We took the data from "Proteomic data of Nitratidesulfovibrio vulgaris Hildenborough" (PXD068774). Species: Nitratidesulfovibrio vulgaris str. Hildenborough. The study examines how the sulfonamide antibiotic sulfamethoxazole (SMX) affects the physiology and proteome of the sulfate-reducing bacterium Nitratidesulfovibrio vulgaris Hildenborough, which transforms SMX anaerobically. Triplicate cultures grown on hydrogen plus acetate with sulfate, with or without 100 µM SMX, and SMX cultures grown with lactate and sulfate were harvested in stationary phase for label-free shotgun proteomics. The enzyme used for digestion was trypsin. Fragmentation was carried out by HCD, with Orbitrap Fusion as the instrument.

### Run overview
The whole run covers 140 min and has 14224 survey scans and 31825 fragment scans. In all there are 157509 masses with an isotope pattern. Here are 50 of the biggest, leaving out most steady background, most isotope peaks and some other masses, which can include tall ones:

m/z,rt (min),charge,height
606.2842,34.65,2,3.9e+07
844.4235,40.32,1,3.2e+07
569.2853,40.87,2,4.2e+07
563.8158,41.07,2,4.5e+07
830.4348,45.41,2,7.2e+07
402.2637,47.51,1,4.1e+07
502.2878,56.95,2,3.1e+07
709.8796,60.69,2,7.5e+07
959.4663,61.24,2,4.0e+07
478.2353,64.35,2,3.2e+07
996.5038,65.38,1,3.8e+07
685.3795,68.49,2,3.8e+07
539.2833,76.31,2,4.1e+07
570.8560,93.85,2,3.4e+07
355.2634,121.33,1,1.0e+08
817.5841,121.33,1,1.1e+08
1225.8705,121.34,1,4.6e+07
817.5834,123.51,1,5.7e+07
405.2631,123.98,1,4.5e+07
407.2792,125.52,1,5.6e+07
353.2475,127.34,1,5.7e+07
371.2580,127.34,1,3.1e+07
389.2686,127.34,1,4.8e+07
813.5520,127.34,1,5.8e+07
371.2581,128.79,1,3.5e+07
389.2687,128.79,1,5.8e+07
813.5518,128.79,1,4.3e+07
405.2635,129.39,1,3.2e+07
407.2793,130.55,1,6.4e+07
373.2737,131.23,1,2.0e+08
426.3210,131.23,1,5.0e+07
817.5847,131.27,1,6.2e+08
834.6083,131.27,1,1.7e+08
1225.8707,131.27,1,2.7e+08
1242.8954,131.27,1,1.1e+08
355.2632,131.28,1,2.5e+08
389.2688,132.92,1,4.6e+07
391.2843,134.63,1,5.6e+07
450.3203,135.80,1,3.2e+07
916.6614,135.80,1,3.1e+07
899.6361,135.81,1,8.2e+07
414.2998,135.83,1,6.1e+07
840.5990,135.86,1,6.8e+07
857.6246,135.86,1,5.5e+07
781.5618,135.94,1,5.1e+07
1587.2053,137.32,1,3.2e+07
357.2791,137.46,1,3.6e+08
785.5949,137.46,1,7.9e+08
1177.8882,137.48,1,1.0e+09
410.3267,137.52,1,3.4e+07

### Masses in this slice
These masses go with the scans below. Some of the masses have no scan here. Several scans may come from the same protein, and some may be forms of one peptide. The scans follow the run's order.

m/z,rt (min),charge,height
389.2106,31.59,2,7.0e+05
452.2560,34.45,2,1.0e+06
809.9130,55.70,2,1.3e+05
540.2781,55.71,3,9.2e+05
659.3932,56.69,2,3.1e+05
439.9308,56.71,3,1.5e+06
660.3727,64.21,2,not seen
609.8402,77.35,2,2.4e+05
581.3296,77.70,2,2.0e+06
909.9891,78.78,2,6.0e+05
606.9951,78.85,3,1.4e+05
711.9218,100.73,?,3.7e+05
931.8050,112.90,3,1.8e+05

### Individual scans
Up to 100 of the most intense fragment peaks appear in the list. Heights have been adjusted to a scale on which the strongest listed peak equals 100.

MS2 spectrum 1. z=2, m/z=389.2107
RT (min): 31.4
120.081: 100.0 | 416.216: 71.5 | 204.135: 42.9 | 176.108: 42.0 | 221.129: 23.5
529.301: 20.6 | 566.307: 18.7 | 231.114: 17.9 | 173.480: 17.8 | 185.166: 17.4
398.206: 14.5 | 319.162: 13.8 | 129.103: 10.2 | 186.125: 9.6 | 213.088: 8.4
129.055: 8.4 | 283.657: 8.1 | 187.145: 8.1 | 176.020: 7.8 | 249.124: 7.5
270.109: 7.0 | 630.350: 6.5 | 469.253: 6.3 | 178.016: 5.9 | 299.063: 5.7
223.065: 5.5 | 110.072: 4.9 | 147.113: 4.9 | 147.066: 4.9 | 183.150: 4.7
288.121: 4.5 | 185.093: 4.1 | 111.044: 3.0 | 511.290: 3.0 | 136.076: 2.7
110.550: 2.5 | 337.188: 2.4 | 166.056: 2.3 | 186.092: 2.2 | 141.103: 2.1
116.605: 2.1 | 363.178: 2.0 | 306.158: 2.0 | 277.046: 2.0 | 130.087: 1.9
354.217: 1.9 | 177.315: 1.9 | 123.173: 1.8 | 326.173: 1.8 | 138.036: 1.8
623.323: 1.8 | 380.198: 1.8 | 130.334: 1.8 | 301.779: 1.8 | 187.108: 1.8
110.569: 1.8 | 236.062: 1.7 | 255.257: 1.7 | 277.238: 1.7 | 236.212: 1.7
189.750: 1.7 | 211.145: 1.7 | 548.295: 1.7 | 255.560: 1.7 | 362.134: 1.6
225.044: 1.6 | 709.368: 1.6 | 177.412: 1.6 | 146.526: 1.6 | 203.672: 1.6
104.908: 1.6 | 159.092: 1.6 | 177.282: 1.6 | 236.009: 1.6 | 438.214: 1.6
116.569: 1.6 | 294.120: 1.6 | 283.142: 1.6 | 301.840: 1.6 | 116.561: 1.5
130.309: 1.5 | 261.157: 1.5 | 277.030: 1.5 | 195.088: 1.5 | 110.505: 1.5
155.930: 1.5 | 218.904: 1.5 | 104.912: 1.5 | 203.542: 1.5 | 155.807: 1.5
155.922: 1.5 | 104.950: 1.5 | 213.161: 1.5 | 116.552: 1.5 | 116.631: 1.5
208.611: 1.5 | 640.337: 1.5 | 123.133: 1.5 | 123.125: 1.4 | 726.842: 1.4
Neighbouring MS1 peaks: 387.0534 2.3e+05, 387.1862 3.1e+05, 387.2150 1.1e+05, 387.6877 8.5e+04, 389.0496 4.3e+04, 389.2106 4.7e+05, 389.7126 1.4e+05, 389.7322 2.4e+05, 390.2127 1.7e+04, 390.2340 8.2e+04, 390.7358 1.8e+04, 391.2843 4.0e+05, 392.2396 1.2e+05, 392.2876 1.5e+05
Likeliest peptide: FTLPDGK [0.99]
Assigned peaks: immonium F at 120.081, y1-H2O at 129.103, y1-NH3 at 130.087, y1 at 147.113, int. LP-CO at 183.150, int. PD-CO at 185.093, y2-H2O at 186.125, y2-NH3 at 187.108, y2 at 204.135, y4++ at 208.611, int. LP at 211.145, int. PD at 213.088, a2 at 221.129, b2-H2O at 231.114, b2 at 249.124, int. PDG at 270.109, y3 at 319.162, int. LPD at 326.173, y4-H2O at 398.206, y4 at 416.216, y5-H2O at 511.290, y5 at 529.301, y6 at 630.350

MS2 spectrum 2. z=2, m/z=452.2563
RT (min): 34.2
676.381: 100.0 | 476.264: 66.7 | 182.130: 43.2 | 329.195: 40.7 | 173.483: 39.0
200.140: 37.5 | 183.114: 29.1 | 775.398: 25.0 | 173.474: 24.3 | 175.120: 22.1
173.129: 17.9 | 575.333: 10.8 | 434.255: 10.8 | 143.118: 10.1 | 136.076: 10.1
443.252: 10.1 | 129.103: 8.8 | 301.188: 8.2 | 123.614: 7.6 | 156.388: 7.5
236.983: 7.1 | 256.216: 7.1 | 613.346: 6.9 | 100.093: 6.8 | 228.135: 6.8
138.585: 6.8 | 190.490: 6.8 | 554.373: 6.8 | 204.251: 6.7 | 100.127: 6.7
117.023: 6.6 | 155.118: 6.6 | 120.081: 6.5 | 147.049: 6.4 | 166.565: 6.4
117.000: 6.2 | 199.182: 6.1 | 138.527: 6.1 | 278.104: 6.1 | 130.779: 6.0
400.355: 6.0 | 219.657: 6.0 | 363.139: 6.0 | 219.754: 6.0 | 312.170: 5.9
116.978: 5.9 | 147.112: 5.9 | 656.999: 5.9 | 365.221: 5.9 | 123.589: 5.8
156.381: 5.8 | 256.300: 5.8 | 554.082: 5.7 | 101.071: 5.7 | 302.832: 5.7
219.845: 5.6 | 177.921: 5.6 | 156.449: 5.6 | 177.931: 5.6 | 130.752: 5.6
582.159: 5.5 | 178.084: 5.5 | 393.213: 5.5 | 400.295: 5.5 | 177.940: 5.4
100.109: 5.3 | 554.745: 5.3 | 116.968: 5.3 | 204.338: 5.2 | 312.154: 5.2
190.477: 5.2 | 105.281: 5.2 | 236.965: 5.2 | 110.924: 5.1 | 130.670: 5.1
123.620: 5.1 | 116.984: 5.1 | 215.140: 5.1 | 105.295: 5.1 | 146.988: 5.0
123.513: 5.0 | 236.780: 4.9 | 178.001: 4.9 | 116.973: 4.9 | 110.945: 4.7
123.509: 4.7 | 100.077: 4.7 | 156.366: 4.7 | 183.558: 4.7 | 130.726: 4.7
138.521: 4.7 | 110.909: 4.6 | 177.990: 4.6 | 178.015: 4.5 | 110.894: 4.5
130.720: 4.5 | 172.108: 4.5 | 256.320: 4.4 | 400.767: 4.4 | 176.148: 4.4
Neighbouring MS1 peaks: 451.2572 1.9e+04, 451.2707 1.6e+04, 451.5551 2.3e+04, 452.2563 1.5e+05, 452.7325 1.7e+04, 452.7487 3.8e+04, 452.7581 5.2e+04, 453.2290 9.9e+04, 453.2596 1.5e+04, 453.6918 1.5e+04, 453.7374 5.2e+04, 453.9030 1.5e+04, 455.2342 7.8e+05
Likeliest peptide: QVTVFPGR [0.98]
Assigned peaks: a1 at 101.071, immonium F at 120.081, y1 at 175.120, a2 at 200.140, b2 at 228.135, a3 at 301.188, b3-NH3 at 312.154, y3-NH3 at 312.170, y3 at 329.195, precursor-H2O++ at 443.252, y4 at 476.264, y5 at 575.333, y6 at 676.381

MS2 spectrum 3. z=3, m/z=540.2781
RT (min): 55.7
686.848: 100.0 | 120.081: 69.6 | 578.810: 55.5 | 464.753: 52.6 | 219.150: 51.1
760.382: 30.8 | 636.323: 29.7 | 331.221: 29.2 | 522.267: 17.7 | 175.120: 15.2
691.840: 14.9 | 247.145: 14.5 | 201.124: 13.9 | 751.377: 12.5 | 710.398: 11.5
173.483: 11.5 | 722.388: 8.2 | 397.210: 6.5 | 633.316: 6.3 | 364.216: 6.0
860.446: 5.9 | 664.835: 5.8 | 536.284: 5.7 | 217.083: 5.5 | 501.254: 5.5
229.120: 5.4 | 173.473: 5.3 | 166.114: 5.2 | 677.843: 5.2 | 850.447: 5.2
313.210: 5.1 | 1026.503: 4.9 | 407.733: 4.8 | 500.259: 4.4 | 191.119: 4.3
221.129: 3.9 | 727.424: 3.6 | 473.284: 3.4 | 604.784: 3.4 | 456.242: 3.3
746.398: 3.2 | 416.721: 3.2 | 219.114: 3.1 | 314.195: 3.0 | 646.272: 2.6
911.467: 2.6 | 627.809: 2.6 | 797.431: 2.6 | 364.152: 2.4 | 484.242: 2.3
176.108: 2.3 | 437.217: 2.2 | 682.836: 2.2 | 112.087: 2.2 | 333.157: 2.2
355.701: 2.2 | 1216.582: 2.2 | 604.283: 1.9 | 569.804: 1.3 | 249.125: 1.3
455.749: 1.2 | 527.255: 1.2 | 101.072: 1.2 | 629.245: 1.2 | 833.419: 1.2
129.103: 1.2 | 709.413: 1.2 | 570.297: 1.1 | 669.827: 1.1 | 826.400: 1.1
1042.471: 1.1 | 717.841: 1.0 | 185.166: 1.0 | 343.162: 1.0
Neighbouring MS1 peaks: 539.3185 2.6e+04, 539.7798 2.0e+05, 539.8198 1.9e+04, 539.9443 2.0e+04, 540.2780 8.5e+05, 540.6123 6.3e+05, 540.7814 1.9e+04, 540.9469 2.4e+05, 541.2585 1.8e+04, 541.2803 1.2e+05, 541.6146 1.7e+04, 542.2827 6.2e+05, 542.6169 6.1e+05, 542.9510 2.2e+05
Likeliest peptide: VFTDIDNSPIADRR [0.99]
Assigned peaks: immonium R-NH3 at 112.087, immonium F at 120.081, y2++ at 166.114, y1 at 175.120, int. DI-CO at 201.124, int. TD at 217.083, a2 at 219.150, int. FT-CO at 221.129, int. DI at 229.120, b2 at 247.145, int. FT at 249.125, y2-H2O at 313.210, y2-NH3 at 314.195, y2 at 331.221, int. IDN at 343.162, y6-NH3++ at 355.701, int. FTD at 364.152, y6++ at 364.216, int. PIAD at 397.210, y7++ at 407.733, y8-H2O++ at 455.749, y8-NH3++ at 456.242, y8++ at 464.753, y4-NH3 at 500.259, y9++ at 522.267, y10-H2O++ at 569.804, y10-NH3++ at 570.297, y10++ at 578.810, y11-NH3++ at 627.809, y11++ at 636.323, y12-H2O++ at 677.843, y12++ at 686.848, y6-H2O at 709.413, y6-NH3 at 710.398, y6 at 727.424, y13-H2O++ at 751.377, y13++ at 760.382, y7-NH3 at 797.431, y8-NH3 at 911.467, y9-NH3 at 1026.503
Apparently also in the isolation window: FANLC(cam)GQLR (2+, m/z 539.78): b2 at 219.114, b3 at 333.157, y4 at 473.284, y5 at 633.316, y6 at 746.398, y7 at 860.446

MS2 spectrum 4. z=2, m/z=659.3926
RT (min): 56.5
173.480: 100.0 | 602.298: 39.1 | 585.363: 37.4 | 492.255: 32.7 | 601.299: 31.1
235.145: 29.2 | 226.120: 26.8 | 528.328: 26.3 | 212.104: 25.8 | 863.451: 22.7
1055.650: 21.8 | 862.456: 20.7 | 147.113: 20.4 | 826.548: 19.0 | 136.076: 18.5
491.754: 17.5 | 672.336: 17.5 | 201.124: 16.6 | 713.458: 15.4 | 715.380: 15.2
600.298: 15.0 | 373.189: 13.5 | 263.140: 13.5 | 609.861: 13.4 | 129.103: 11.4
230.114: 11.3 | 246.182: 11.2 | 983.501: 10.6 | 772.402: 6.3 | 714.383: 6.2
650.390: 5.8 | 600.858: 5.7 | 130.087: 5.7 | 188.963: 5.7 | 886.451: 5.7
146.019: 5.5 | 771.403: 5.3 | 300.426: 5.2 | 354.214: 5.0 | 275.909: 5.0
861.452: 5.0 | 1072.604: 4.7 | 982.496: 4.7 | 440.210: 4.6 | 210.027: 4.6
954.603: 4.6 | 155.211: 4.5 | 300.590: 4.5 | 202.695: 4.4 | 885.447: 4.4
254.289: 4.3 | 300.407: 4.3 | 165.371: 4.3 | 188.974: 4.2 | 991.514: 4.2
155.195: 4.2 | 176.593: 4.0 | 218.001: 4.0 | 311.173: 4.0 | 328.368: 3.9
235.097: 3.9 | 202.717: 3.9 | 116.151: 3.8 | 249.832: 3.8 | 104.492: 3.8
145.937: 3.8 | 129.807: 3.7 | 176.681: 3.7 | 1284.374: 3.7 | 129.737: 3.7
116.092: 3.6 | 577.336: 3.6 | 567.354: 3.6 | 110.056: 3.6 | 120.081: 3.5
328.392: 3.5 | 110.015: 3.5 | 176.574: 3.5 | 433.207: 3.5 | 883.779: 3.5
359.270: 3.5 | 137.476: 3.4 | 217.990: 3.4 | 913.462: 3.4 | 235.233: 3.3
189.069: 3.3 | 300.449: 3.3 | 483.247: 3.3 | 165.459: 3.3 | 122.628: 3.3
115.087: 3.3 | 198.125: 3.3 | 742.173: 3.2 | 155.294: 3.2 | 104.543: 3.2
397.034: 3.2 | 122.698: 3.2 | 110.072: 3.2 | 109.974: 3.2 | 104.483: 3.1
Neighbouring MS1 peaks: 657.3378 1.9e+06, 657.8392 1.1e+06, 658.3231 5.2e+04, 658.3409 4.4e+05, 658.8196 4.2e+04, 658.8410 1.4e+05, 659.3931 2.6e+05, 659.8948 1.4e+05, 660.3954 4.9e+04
Likeliest peptide: VYTQLKPEIVK [0.99]
Assigned peaks: y1-H2O at 129.103, y1-NH3 at 130.087, immonium Y at 136.076, y1 at 147.113, a2 at 235.145, y2 at 246.182, b2 at 263.140, y3 at 359.270, y9++ at 528.328, y5-H2O at 567.354, b10-H2O++ at 577.336, y5 at 585.363, y10-H2O++ at 600.858, y10++ at 609.861, precursor-H2O++ at 650.390, y6 at 713.458, y7 at 826.548, y8 at 954.603, y9 at 1055.650, b9 at 1072.604

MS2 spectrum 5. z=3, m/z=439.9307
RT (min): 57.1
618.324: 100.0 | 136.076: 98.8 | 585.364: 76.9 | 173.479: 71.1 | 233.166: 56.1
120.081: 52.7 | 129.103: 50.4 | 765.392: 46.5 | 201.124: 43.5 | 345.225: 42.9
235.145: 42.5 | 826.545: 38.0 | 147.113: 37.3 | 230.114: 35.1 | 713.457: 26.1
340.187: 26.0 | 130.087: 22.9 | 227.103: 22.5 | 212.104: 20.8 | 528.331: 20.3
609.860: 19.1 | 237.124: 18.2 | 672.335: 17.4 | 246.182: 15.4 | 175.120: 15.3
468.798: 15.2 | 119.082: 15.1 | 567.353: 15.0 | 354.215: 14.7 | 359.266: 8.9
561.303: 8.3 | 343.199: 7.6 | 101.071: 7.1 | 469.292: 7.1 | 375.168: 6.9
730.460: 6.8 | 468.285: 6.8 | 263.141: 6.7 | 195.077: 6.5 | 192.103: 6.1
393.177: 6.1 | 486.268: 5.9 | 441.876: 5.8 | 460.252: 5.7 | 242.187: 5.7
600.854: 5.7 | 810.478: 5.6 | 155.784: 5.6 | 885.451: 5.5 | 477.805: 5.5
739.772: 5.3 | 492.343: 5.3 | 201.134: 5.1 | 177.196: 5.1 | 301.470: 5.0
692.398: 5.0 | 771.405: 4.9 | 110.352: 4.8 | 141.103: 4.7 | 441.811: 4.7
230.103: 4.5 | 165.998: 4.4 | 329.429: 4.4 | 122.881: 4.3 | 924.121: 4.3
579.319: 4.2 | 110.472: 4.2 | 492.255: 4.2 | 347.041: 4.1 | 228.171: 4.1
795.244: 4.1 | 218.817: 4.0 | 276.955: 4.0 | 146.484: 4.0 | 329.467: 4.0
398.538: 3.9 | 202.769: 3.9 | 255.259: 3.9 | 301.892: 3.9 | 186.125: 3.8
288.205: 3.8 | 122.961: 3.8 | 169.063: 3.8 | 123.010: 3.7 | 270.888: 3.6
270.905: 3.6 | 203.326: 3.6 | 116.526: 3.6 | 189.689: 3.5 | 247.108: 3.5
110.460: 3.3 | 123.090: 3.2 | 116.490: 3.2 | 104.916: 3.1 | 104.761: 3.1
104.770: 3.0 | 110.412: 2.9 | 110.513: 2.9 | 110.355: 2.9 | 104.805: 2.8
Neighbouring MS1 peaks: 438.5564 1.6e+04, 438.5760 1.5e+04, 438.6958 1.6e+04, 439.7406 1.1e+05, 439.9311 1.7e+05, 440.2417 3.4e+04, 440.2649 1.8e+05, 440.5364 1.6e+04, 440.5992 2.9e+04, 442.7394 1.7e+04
The same neutral mass as scan 4, at another charge. Recurring here: scan 4's y1, y2, y3, y5, y6, y7, y9++ and y10++.
Likeliest peptide: VYTQLKPEIVK [0.99]
Assigned peaks: immonium Q at 101.071, y1-H2O at 129.103, y1-NH3 at 130.087, immonium Y at 136.076, y1 at 147.113, y2-H2O at 228.171, a2 at 235.145, y2 at 246.182, b2 at 263.141, int. PEI at 340.187, int. TQL at 343.199, y3 at 359.266, int. YTQ-H2O at 375.168, int. YTQ at 393.177, int. LKPE at 468.285, y8-H2O++ at 468.798, y8-NH3++ at 469.292, y8++ at 477.805, y9++ at 528.331, y5-H2O at 567.353, y5 at 585.364, y10-H2O++ at 600.854, y10++ at 609.860, y6 at 713.457, y7 at 826.545
Apparently also in the isolation window: LFGTDGLR (2+, m/z 439.74): y1 at 175.120, y2 at 288.205, y3 at 345.225, y4 at 460.252, y5 at 561.303, y6 at 618.324, y7 at 765.392

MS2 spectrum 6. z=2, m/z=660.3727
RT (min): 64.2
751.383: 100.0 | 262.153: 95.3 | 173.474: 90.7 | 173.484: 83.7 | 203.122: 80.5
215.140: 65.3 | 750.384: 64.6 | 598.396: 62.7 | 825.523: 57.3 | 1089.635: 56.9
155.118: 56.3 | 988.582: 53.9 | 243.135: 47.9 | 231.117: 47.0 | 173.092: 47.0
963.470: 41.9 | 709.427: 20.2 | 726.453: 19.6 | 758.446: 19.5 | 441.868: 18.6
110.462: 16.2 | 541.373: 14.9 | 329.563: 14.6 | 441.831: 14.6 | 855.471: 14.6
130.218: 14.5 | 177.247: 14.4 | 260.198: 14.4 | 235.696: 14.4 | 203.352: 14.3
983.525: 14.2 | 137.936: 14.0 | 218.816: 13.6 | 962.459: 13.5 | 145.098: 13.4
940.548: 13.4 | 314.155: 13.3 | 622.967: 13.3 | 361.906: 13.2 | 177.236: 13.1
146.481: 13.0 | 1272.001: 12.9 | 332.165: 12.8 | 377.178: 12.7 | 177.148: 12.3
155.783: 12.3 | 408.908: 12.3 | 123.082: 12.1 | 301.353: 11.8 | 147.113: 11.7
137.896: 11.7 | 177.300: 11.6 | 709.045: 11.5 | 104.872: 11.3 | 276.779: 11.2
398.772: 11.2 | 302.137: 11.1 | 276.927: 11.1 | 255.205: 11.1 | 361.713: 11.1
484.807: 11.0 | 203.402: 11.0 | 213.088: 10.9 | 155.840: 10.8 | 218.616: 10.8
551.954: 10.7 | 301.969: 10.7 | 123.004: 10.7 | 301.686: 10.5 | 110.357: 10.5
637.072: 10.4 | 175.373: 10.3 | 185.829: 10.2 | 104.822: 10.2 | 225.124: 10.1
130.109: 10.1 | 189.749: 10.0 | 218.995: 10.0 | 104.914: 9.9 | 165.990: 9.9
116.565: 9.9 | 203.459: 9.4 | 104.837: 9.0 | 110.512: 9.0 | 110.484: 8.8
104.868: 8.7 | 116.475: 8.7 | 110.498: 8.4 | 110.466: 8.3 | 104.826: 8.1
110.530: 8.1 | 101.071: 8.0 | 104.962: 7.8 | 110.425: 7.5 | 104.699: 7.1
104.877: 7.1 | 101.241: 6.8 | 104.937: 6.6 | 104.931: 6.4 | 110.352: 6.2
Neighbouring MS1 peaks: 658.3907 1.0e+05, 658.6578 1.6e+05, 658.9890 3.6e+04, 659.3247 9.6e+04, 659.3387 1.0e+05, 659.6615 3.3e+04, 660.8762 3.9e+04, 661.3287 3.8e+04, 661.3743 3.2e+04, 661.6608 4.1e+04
Likeliest peptide: VMTYVQGPAILK [0.99]
Assigned peaks: immonium Q at 101.071, y1 at 147.113, a2 at 203.122, b2 at 231.117, y2 at 260.198, b3-H2O at 314.155, b3 at 332.165, y5 at 541.373, y6 at 598.396, y7-NH3 at 709.427, y7 at 726.453, y8 at 825.523, y9 at 988.582, y10 at 1089.635

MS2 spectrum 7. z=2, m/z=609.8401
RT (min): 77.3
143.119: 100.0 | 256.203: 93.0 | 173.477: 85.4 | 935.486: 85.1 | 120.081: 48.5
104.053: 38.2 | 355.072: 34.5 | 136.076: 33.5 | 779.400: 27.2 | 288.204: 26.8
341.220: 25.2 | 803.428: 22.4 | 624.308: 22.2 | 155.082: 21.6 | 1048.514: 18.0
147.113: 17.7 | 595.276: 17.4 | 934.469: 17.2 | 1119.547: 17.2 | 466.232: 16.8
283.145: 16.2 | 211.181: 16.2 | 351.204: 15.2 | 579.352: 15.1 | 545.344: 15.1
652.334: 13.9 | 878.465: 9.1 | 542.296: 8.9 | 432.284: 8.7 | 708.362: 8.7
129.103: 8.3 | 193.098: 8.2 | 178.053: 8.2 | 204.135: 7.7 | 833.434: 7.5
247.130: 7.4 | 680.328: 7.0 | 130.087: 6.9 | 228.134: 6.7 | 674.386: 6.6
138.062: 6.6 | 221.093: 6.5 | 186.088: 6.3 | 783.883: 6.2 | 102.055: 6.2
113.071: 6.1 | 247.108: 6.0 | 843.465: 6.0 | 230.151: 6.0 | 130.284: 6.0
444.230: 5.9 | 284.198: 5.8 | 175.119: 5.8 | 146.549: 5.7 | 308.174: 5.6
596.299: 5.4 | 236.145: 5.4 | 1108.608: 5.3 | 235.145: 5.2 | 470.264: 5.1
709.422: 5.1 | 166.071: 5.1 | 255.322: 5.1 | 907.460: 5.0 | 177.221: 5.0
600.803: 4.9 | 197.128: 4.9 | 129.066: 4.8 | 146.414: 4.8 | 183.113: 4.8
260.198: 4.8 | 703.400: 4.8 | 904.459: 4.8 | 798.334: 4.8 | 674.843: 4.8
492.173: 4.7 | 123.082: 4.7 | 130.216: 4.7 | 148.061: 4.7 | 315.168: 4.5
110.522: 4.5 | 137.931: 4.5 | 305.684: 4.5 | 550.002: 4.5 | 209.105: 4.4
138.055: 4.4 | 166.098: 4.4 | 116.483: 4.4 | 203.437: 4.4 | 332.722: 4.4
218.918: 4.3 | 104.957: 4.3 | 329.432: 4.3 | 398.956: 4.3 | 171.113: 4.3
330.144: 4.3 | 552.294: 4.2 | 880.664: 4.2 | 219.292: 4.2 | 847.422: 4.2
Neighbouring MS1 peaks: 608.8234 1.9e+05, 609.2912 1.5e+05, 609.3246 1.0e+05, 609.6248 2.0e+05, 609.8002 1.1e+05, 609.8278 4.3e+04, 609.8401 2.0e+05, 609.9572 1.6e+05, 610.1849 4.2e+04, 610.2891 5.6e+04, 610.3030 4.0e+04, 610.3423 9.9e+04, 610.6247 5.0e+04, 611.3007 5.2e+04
Likeliest peptide: (cam)-LIGVAIEDFGK [0.85]
Assigned peaks: immonium E at 102.055, immonium F at 120.081, y1-H2O at 129.103, y1-NH3 at 130.087, a1 at 143.119, y1 at 147.113, b1 at 171.113, y2 at 204.135, int. GVA at 228.134, a2 at 256.203, b2 at 284.198, b3 at 341.220, y3 at 351.204, y4 at 466.232, y5 at 595.276, y6 at 708.362, y7 at 779.400, y8 at 878.465, y9 at 935.486

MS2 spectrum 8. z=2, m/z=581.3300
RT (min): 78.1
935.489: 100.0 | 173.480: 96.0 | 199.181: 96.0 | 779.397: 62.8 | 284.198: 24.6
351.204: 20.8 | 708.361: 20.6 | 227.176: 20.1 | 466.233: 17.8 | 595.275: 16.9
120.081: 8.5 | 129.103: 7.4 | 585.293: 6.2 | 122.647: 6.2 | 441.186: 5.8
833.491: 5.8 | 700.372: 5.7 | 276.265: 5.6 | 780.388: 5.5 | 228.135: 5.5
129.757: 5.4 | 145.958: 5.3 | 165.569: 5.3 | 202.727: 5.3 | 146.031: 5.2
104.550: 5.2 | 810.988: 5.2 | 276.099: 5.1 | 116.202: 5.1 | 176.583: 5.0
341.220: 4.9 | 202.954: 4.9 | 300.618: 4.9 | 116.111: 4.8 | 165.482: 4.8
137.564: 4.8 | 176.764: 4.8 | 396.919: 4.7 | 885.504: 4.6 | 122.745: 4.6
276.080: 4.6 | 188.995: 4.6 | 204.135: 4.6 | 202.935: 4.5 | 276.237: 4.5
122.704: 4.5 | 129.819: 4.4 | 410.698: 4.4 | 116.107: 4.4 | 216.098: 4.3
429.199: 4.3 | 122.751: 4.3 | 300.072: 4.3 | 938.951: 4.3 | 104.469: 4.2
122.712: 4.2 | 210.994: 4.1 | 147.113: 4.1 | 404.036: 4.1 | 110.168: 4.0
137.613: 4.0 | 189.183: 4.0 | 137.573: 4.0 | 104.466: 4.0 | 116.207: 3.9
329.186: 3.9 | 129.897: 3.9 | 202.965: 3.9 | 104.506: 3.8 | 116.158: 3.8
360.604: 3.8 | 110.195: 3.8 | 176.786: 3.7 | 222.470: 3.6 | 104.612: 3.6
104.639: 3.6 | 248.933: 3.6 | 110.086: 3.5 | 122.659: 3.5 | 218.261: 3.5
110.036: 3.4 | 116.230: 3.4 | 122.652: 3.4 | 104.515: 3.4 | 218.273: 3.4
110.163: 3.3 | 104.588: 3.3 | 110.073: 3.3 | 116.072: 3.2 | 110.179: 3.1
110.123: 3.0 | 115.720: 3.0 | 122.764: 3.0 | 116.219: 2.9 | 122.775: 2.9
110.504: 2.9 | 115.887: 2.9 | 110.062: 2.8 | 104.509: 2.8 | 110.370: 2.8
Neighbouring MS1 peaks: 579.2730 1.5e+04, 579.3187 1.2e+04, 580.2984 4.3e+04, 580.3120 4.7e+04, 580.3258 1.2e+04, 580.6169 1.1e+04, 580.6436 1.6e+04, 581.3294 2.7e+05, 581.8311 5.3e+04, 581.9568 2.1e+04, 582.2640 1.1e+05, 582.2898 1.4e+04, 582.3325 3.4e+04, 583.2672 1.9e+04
Against scan 7, the neutral mass is about 57.02 Da lighter. Recurring here: that scan's y1, y2, y3, y4, y5, y6, y7 and y9. Shifted by that mass: scan 7's b2 to 227.176, b3 to 284.198.
Likeliest peptide: LIGVAIEDFGK [0.99]
Assigned peaks: immonium F at 120.081, y1-H2O at 129.103, y1 at 147.113, a2 at 199.181, y2 at 204.135, b2 at 227.176, int. GVA at 228.135, b3 at 284.198, int. IGVA at 341.220, y3 at 351.204, int. AIED at 429.199, y4 at 466.233, y5 at 595.275, y6 at 708.361, y7 at 779.397, y9 at 935.489

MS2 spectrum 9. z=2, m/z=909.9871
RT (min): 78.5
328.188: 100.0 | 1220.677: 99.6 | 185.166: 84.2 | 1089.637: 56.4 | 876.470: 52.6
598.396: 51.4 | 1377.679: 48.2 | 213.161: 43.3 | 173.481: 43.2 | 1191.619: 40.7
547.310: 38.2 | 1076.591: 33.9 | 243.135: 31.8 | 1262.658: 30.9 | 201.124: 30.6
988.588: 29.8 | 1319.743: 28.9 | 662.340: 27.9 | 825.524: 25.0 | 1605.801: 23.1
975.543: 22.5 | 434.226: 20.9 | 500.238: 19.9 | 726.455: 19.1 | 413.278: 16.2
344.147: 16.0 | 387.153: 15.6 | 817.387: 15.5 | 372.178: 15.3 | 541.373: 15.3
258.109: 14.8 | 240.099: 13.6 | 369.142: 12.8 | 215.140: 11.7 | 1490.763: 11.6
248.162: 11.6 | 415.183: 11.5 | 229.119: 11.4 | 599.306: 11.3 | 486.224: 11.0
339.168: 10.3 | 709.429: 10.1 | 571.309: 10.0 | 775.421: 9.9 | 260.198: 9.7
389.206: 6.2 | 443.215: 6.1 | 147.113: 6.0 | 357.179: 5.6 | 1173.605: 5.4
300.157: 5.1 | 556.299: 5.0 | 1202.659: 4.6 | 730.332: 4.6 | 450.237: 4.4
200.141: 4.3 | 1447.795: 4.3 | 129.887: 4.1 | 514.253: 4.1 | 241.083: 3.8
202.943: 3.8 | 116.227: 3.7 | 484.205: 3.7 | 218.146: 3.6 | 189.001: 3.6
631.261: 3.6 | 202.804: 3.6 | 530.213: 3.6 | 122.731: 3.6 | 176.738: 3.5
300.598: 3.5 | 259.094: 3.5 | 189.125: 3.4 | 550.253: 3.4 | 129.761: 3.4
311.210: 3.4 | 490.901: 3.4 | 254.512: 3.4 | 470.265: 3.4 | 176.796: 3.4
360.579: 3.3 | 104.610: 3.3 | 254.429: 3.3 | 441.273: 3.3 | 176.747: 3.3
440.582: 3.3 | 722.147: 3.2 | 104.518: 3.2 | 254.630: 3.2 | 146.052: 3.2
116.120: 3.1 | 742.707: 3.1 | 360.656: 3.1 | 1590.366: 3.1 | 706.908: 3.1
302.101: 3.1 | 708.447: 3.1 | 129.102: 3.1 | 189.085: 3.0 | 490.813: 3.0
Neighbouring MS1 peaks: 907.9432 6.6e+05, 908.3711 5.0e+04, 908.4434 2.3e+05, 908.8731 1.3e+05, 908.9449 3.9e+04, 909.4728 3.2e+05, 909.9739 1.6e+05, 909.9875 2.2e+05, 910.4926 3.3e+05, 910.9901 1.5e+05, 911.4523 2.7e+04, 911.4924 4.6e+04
Relative to scan 6, the neutral mass is about 499.23 Da heavier. The peaks in common include that scan's y1, y2, y5, y6, y7, y8, y9 and y10.
Likeliest peptide: IEEQVMTYVQGPAILK [0.99]
Assigned peaks: y1-H2O at 129.102, y1 at 147.113, a2 at 215.140, b2 at 243.135, y2 at 260.198, int. EQV-H2O at 339.168, int. EQV at 357.179, int. EEQ-H2O at 369.142, b3 at 372.178, int. EEQ at 387.153, int. EEQV at 486.224, b4 at 500.238, y5 at 541.373, a5 at 571.309, y6 at 598.396, b5 at 599.306, y7-NH3 at 709.429, y7 at 726.455, y8 at 825.524, y9 at 988.588, y10 at 1089.637, y11-H2O at 1202.659, y11 at 1220.677, y12 at 1319.743, y13 at 1447.795
Apparently also in the isolation window: IVDIDADTVTLDLGETK (2+, m/z 909.47): b2 at 213.161, y2 at 248.162, b3 at 328.188, y4 at 434.226, b4 at 441.273, y5 at 547.310, b5 at 556.299, y6 at 662.340, y7 at 775.421, y8 at 876.470, y9 at 975.543, y10 at 1076.591, y11 at 1191.619, y12 at 1262.658, y13 at 1377.679, y14 at 1490.763, y15 at 1605.801

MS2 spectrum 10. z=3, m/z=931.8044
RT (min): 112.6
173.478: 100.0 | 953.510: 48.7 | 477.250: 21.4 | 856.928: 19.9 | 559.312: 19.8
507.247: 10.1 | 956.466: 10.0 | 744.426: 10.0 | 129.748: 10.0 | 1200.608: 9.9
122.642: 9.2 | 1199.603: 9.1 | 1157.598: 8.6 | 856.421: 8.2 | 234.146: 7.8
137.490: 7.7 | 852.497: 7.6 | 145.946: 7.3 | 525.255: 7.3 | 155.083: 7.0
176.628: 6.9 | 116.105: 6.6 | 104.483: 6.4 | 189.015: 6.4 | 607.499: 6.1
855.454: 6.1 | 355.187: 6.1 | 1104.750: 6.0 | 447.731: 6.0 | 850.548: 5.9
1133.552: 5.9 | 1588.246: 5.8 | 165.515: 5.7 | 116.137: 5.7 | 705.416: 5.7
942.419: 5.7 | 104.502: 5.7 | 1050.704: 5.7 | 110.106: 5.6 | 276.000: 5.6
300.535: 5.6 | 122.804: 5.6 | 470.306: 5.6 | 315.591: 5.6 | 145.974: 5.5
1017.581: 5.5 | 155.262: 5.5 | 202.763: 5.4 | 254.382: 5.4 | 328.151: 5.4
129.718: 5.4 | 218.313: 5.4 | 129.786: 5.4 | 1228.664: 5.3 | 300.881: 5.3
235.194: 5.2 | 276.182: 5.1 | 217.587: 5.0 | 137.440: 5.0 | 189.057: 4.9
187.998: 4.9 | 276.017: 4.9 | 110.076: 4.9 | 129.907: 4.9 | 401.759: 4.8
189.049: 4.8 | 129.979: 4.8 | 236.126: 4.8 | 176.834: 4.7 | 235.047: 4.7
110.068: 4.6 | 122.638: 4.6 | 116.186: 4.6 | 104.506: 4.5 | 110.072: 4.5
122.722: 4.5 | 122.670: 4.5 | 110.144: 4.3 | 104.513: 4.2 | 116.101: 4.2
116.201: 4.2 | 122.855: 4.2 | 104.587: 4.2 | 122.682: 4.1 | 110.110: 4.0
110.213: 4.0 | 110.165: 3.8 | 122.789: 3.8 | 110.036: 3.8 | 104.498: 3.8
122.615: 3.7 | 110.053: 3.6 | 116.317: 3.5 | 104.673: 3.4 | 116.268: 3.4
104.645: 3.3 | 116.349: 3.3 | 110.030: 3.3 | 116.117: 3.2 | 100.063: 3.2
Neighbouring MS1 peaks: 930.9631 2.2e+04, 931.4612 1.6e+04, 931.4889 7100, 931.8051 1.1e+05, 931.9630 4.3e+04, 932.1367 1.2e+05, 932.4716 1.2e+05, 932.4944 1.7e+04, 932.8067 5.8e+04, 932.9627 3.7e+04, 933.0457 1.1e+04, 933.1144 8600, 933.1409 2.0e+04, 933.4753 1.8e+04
Likeliest peptide: ETPGLGTLIAEPSFTEQFMGKPIDSK [0.60]
Assigned peaks: y2 at 234.146, b3 at 328.151, y5 at 559.312, y7 at 744.426, y15++ at 856.421, y17++ at 956.466

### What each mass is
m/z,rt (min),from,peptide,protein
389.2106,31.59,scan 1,FTLPDGK,rnfG
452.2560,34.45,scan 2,QVTVFPGR,rnfG
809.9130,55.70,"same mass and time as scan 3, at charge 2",VFTDIDNSPIADRR,rnfG
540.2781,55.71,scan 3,VFTDIDNSPIADRR,rnfG
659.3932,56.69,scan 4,VYTQLKPEIVK,rnfG
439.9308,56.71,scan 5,VYTQLKPEIVK,rnfG
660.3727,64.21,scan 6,VMTYVQGPAILK,rnfG
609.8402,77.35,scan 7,(cam)-LIGVAIEDFGK,rnfG
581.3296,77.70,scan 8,LIGVAIEDFGK,rnfG
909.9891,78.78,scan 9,IEEQVMTYVQGPAILK,rnfG
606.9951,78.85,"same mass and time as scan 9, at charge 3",IEEQVMTYVQGPAILK,rnfG
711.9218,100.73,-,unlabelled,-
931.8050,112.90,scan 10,ETPGLGTLIAEPSFTEQFMGKPIDSK (uncertain),"rnfG, if the peptide is right"

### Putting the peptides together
- Scans 1, 2, 3, 4, 5, 6, 7, 8 and 9: 7 peptides of Ion-translocating oxidoreductase complex subunit G (rnfG, Q727R1). These scans cover residues 33-62, 64-78, 83-93 and 178-188 of its 191 residues. Scan 10 may belong here too.